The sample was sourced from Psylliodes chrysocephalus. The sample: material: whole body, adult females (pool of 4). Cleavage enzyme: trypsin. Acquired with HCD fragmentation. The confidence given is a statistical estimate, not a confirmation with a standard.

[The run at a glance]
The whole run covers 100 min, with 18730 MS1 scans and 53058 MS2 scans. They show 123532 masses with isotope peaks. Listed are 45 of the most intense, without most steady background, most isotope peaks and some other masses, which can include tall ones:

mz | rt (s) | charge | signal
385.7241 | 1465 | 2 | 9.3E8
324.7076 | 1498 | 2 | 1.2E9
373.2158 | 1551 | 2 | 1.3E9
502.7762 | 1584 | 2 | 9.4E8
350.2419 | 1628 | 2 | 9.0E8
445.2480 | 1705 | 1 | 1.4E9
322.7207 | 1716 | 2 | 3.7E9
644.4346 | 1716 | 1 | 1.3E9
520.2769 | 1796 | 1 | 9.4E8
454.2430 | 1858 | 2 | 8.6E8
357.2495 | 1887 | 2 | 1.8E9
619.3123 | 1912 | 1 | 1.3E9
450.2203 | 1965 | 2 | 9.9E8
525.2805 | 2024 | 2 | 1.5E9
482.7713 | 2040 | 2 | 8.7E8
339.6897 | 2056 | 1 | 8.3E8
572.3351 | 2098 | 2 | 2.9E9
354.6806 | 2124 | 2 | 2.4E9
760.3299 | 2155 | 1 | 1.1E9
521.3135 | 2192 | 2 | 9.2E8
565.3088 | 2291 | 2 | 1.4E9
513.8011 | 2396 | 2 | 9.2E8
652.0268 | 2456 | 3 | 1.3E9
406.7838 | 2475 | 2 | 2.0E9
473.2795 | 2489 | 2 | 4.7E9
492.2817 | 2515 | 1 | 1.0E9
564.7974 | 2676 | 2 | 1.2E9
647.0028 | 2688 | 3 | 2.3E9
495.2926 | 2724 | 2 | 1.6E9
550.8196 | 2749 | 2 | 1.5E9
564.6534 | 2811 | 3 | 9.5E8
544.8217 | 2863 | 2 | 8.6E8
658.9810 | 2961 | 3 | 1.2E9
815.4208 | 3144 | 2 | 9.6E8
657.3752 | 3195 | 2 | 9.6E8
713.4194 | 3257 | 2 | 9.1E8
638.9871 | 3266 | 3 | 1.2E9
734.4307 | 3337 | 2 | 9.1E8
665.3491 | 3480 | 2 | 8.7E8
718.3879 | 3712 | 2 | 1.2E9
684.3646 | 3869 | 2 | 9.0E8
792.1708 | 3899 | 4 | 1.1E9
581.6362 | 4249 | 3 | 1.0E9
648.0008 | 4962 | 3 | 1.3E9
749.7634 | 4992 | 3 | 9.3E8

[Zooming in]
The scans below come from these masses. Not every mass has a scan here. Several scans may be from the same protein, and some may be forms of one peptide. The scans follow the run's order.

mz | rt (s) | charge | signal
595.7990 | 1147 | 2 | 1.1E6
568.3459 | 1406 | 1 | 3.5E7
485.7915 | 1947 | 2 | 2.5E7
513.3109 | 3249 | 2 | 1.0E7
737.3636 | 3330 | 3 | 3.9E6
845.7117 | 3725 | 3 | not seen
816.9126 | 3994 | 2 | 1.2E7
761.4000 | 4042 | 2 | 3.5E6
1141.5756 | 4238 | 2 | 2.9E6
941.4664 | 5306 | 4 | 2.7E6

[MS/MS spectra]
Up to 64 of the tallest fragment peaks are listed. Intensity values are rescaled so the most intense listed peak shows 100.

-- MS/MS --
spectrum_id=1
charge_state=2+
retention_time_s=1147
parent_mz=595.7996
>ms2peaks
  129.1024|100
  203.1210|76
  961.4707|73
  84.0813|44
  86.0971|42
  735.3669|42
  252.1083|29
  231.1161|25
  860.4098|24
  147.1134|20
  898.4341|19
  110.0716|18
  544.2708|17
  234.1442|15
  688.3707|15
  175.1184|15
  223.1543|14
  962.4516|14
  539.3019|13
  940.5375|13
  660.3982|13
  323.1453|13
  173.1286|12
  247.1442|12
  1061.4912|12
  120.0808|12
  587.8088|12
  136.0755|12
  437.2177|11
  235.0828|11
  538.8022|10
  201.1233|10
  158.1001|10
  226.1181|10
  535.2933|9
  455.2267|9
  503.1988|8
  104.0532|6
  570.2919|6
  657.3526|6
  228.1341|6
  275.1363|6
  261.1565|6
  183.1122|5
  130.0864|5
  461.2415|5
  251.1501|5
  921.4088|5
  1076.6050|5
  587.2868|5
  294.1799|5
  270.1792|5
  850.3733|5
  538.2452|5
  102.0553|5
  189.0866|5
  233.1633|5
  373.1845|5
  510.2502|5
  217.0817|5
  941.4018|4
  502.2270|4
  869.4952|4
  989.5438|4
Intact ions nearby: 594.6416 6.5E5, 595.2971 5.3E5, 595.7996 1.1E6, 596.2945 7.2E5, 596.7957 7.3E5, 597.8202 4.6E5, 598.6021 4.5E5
Possible peptides:
#1 KYYPQFESK picked at isotope +1 | confident, 99%
Peak annotations:
* 147.1134 = y1
* 234.1442 = y2
* 510.2502 = y4
* 735.3669 = y6
* 898.4341 = y7
* 1061.4912 = y8
* 455.2267 = b3
* 129.1024 = y1-H2O
* 130.0864 = y1-NH3
* 275.1363 = b2-NH3
* 437.2177 = b3-H2O
* 84.0813 = imm. K-NH3
* 102.0553 = imm. E
* 120.0808 = imm. F
* 136.0755 = imm. Y

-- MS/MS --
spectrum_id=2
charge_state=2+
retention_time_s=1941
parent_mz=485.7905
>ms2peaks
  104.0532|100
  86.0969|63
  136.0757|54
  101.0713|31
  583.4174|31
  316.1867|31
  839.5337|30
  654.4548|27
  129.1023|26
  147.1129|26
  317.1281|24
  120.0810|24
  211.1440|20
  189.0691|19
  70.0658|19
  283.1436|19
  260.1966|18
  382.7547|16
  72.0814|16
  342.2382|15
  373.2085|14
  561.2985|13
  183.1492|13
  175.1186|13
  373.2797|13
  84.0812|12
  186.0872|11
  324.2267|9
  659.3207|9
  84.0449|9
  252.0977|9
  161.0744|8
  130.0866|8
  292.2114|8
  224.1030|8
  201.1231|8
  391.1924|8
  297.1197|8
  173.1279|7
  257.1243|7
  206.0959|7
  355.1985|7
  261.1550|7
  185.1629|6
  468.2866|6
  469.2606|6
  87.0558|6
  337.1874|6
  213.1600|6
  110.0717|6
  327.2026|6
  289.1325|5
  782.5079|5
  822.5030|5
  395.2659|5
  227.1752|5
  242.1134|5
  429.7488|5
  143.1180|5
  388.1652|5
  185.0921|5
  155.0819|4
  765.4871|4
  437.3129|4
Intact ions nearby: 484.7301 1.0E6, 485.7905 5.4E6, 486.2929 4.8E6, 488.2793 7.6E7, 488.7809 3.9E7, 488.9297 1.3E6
Possible peptides:
#1 MGQAPIILK | confident, 99%
Peak annotations:
* 147.1129 = y1
* 260.1966 = y2
* 373.2797 = y3
* 583.4174 = y5
* 292.2114 = y5++
* 654.4548 = y6
* 782.5079 = y7
* 839.5337 = y8
* 189.0691 = b2
* 317.1281 = b3
* 388.1652 = b4
* 129.1023 = y1-H2O
* 130.0866 = y1-NH3
* 765.4871 = y7-NH3
* 822.5030 = y8-NH3
* 161.0744 = a2
* 289.1325 = a3
* 183.1492 = internal PI-CO
* 186.0872 = internal GQ
* 211.1440 = internal PI
* 227.1752 = internal II
* 257.1243 = internal GQA
* 324.2267 = internal PII
* 395.2659 = internal APII
* 437.3129 = internal PIIL
* 70.0658 = imm. P
* 84.0449 = imm. Q-NH3
* 84.0812 = imm. K-NH3
* 86.0969 = imm. L/I
* 101.0713 = imm. Q
* 104.0532 = imm. M

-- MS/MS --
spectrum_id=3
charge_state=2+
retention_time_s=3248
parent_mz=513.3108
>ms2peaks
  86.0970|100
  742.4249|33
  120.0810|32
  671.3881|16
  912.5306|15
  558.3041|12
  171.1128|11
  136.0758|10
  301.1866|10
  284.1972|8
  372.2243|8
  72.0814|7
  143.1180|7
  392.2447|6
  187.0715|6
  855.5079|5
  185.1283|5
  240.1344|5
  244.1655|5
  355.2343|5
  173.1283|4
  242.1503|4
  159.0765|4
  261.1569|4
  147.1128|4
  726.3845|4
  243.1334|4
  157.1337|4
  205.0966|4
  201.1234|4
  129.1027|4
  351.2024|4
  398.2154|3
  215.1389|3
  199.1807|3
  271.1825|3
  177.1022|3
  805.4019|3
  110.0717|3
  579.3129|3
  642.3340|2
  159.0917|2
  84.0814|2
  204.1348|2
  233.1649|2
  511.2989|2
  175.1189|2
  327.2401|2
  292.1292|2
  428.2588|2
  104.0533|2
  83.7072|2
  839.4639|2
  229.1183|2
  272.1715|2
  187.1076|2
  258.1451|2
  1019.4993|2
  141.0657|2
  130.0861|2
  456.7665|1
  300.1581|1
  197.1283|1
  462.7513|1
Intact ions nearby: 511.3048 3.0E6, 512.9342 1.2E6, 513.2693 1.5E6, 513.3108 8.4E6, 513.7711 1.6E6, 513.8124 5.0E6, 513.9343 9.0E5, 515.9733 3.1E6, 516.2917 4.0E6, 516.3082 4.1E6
Possible peptides:
#1 LGIALWAGPK | confident, 99%
Peak annotations:
* 147.1128 = y1
* 244.1655 = y2
* 301.1866 = y3
* 372.2243 = y4
* 558.3041 = y5
* 671.3881 = y6
* 742.4249 = y7
* 855.5079 = y8
* 428.2588 = y8++
* 912.5306 = y9
* 456.7665 = y9++
* 171.1128 = b2
* 284.1972 = b3
* 355.2343 = b4
* 129.1027 = y1-H2O
* 130.0861 = y1-NH3
* 143.1180 = a2
* 327.2401 = a4
* 157.1337 = internal IA-CO
* 185.1283 = internal IA
* 242.1503 = internal GIA
* 84.0814 = imm. K-NH3
* 86.0970 = imm. L/I
* 159.0917 = imm. W
Probably mixed in: FGSLIDVYMLHNK [z=3] - b2 205.0966, y2 261.1569, b3 292.1292, y3 398.2154, y4 511.2989, y6 805.4019, y8 1019.4993

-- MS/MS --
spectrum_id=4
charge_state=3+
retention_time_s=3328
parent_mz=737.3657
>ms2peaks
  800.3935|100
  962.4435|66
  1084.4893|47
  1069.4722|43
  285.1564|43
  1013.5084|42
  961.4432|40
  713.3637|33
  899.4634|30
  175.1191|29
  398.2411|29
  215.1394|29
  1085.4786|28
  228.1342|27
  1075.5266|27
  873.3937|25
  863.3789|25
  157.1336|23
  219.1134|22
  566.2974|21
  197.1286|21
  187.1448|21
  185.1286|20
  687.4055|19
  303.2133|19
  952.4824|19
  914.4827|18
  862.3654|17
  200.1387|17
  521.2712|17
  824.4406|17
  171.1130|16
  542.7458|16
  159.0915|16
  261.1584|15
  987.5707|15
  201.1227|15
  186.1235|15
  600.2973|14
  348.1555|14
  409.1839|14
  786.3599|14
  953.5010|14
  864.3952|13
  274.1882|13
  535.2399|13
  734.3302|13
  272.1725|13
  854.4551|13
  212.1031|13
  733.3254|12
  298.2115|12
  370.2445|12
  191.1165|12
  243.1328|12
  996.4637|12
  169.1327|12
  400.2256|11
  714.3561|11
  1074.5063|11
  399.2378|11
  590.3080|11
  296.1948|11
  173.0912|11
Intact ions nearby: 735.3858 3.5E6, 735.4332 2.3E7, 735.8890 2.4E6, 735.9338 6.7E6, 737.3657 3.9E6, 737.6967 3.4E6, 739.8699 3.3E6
Possible peptides:
#1 FAMIHGESPNINVSFYEVR | probable, 90%
Peak annotations:
* 175.1191 = y1
* 274.1882 = y2
* 566.2974 = y4
* 713.3637 = y5
* 800.3935 = y6
* 899.4634 = y7
* 1013.5084 = y8
* 219.1134 = b2
* 600.2973 = b5
* 786.3599 = b7
* 873.3937 = b8
* 1084.4893 = b10
* 542.7458 = b10++
* 191.1165 = a2

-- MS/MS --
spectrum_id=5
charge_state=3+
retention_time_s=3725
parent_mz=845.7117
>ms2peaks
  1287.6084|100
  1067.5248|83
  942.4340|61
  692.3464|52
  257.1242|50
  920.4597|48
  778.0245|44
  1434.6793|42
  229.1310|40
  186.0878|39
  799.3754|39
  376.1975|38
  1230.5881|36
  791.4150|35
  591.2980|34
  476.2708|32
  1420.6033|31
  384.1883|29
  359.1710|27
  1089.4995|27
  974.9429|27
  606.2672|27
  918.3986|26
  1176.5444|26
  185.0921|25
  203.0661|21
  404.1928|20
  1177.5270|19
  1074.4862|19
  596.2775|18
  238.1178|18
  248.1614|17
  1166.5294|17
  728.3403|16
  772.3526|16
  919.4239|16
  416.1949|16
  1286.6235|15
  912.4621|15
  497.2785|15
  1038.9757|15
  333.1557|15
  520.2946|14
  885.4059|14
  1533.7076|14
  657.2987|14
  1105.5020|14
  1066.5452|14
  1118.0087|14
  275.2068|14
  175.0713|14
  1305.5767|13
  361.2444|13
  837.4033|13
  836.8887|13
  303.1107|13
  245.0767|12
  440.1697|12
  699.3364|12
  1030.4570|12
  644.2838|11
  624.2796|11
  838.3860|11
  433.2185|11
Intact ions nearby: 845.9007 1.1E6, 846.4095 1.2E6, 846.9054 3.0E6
Possible peptides:
#1 SDPSAQLC[+57.0215]AAIDESFGSYDNMKK picked at isotope +1 | confident, 99%
Peak annotations:
* 275.2068 = y2
* 520.2946 = y4
* 885.4059 = y7
* 942.4340 = y8
* 1089.4995 = y9
* 1176.5444 = y10
* 1305.5767 = y11
* 1420.6033 = y12
* 1533.7076 = y13
* 838.3860 = y15++
* 918.3986 = y16++
* 974.9429 = y17++
* 1038.9757 = y18++
* 1074.4862 = y19++
* 1118.0087 = y20++
* 1166.5294 = y21++
* 778.0245 = y21+++
* 203.0661 = b2
* 699.3364 = b7
* 644.2838 = y11-H2O++
* 1030.4570 = y18-NH3++
* 440.1697 = b5-H2O
* 175.0713 = a2
* 303.1107 = internal C[+57.0215]AA
* 384.1883 = internal PSAQ
* 416.1949 = internal LC[+57.0215]AA
* 657.2987 = internal PSAQLC[+57.0215]

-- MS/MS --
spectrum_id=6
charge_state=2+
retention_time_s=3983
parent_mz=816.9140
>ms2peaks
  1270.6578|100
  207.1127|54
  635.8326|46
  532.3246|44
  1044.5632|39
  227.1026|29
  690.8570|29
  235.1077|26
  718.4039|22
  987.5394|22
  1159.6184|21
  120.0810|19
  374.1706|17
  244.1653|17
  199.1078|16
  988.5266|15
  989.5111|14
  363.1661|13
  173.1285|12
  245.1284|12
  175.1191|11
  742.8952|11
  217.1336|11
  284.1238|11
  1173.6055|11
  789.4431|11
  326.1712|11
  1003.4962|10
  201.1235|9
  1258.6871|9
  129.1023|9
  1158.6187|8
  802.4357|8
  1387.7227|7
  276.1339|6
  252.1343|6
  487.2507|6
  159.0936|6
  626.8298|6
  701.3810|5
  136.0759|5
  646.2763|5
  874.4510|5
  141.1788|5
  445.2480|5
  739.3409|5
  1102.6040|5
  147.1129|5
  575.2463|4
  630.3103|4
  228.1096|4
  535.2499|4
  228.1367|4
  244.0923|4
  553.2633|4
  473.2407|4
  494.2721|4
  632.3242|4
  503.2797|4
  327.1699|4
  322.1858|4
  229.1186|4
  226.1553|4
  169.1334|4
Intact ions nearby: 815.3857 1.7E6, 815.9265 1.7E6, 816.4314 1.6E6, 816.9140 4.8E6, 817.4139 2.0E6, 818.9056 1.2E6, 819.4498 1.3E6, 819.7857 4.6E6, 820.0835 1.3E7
Possible peptides:
#1 SFQPEGPTAWPIFR | confident, 99%
Peak annotations:
* 175.1191 = y1
* 322.1858 = y2
* 532.3246 = y4
* 718.4039 = y5
* 789.4431 = y6
* 987.5394 = y8
* 494.2721 = y8++
* 1044.5632 = y9
* 1173.6055 = y10
* 1270.6578 = y11
* 635.8326 = y11++
* 235.1077 = b2
* 363.1661 = b3
* 701.3810 = y5-NH3
* 626.8298 = y11-H2O++
* 690.8570 = y12-H2O++
* 207.1127 = a2
* 199.1078 = internal PT
* 227.1026 = internal PE
* 276.1339 = internal FQ
* 284.1238 = internal PEG
* 553.2633 = internal PEGPTA
* 120.0810 = imm. F
* 159.0936 = imm. W

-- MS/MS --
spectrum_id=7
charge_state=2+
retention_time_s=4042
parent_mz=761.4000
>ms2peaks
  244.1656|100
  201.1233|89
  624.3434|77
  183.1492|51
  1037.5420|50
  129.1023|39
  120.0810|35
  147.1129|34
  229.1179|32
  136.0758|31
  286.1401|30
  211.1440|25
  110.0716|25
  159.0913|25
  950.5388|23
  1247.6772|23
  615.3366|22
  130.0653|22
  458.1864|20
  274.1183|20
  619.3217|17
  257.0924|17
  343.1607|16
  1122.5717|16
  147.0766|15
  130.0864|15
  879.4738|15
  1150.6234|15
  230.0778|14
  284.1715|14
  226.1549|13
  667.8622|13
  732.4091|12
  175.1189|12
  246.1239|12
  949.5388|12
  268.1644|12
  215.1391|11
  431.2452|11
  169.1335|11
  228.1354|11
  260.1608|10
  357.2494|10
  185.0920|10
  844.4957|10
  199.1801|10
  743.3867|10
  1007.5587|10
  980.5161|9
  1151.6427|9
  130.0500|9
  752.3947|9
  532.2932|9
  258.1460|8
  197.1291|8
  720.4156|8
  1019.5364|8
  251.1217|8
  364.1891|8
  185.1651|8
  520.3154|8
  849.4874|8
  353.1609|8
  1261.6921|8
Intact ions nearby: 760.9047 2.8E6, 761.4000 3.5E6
Possible peptides:
#1 WSPLGTFLSTFHK picked at isotope +1 | confident, 99%
Peak annotations:
* 147.1129 = y1
* 284.1715 = y2
* 431.2452 = y3
* 532.2932 = y4
* 619.3217 = y5
* 732.4091 = y6
* 879.4738 = y7
* 980.5161 = y8
* 1037.5420 = y9
* 1150.6234 = y10
* 1247.6772 = y11
* 624.3434 = y11++
* 667.8622 = y12++
* 274.1183 = b2
* 129.1023 = y1-H2O
* 130.0864 = y1-NH3
* 1019.5364 = y9-H2O
* 615.3366 = y11-H2O++
* 353.1609 = b3-H2O
* 246.1239 = a2
* 752.3947 = parent-NH3++
* 268.1644 = internal PLG
* 110.0716 = imm. H
* 120.0810 = imm. F
* 159.0913 = imm. W

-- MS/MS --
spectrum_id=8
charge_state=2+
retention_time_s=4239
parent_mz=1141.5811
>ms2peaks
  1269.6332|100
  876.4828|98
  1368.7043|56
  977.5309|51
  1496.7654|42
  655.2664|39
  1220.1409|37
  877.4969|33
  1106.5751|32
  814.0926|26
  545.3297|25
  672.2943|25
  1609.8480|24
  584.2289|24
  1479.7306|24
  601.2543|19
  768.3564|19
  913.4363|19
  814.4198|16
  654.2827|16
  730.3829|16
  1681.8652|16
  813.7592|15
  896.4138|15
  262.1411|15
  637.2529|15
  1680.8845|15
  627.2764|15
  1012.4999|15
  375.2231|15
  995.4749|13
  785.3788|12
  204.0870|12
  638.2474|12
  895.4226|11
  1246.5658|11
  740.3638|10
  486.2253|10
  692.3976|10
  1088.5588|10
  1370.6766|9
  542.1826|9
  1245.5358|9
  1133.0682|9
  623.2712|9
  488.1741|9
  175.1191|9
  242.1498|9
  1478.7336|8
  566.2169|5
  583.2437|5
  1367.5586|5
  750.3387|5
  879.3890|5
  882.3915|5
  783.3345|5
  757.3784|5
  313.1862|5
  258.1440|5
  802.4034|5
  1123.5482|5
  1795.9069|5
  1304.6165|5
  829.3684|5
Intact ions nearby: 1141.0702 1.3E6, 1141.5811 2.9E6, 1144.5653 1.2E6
Possible peptides:
#1 IGSNNDALQVYETPSFGLLDK picked at isotope +1 | probable, 90%
Peak annotations:
* 262.1411 = y2
* 375.2231 = y3
* 545.3297 = y5
* 692.3976 = y6
* 876.4828 = y8
* 977.5309 = y9
* 1106.5751 = y10
* 1269.6332 = y11
* 1368.7043 = y12
* 1496.7654 = y13
* 1609.8480 = y14
* 1680.8845 = y15
* 1795.9069 = y16
* 258.1440 = b3
* 486.2253 = b5
* 601.2543 = b6
* 672.2943 = b7
* 785.3788 = b8
* 913.4363 = b9
* 1012.4999 = b10
* 1304.6165 = b12
* 1088.5588 = y10-H2O
* 1479.7306 = y13-NH3
* 740.3638 = y13-NH3++
* 583.2437 = b6-H2O
* 584.2289 = b6-NH3
* 654.2827 = b7-H2O
* 655.2664 = b7-NH3
* 768.3564 = b8-NH3
* 895.4226 = b9-H2O
* 896.4138 = b9-NH3
* 995.4749 = b10-NH3
* 757.3784 = a8
* 242.1498 = internal LQ
* 313.1862 = internal ALQ

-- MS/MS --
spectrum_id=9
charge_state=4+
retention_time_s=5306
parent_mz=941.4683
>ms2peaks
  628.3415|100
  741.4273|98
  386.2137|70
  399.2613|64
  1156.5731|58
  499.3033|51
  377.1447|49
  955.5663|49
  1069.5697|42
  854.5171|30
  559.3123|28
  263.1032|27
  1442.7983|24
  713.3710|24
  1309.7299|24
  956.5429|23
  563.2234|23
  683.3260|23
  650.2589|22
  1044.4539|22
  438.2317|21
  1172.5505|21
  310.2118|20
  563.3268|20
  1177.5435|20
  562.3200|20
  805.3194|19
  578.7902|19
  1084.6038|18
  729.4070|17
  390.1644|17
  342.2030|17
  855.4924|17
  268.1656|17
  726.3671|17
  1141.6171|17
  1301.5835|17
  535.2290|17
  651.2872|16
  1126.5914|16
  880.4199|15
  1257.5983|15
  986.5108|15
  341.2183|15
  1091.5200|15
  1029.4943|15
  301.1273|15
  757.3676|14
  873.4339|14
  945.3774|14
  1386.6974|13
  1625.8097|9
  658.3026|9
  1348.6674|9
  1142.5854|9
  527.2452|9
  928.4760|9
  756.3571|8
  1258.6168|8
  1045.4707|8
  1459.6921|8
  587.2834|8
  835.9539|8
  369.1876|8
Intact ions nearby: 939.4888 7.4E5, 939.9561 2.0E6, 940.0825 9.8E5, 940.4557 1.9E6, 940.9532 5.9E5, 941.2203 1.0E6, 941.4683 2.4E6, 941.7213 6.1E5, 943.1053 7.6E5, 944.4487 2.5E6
Possible peptides:
#1 DFNWSPTDNVVAYWVAEDKDVPASVTLLELPNR picked at isotope +2 | probable, 85%
#2 DFNWSPTDN[+0.9840]VVAYWVAEDKDVPASVTLLELPNR picked at isotope +1 | unlikely, 5%
The extra dalton could be deamidation or an isotope peak.
Peak annotations for the first candidate:
* 386.2137 = y3
* 499.3033 = y4
* 628.3415 = y5
* 741.4273 = y6
* 854.5171 = y7
* 955.5663 = y8
* 1309.7299 = y12
* 1126.5914 = y20++
* 263.1032 = b2
* 377.1447 = b3
* 563.2234 = b4
* 650.2589 = b5
* 369.1876 = y3-NH3
* 562.3200 = y10-H2O++
* 945.3774 = b8-H2O
* 1301.5835 = b23-H2O++
* 535.2290 = a4
* 268.1656 = internal VPA
* 301.1273 = internal NW
* 527.2452 = internal PTDNV

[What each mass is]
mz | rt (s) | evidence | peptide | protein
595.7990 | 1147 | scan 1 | KYYPQFESK picked at isotope +1 | Eukaryotic translation initiation factor 3 subunit B (A0A9P0CS34)
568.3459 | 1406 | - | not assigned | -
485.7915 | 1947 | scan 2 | MGQAPIILK | Eukaryotic translation initiation factor 3 subunit B (A0A9P0CS34)
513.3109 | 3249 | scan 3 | LGIALWAGPK | Eukaryotic translation initiation factor 3 subunit B (A0A9P0CS34)
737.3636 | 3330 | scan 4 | FAMIHGESPNINVSFYEVR | Eukaryotic translation initiation factor 3 subunit B (A0A9P0CS34)
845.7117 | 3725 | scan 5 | SDPSAQLC[+57.0215]AAIDESFGSYDNMKK picked at isotope +1 | Superoxide dismutase (A0A9P0CQ10)
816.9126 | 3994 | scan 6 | SFQPEGPTAWPIFR | Eukaryotic translation initiation factor 3 subunit B (A0A9P0CS34)
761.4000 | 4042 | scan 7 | WSPLGTFLSTFHK picked at isotope +1 | Eukaryotic translation initiation factor 3 subunit B (A0A9P0CS34)
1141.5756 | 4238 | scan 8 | IGSNNDALQVYETPSFGLLDK picked at isotope +1 | Eukaryotic translation initiation factor 3 subunit B (A0A9P0CS34)
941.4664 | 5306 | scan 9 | DFNWSPTDNVVAYWVAEDKDVPASVTLLELPNR picked at isotope +2 | Eukaryotic translation initiation factor 3 subunit B (A0A9P0CS34)

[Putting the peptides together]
- Scans 1, 2, 3, 4, 6, 7, 8 and 9: 8 peptides of Eukaryotic translation initiation factor 3 subunit B (PSYICH_LOCUS8785, A0A9P0CS34). These scans cover residues 222-244, 298-311, 322-342, 352-384, 468-495 and 618-626 of its 703 residues.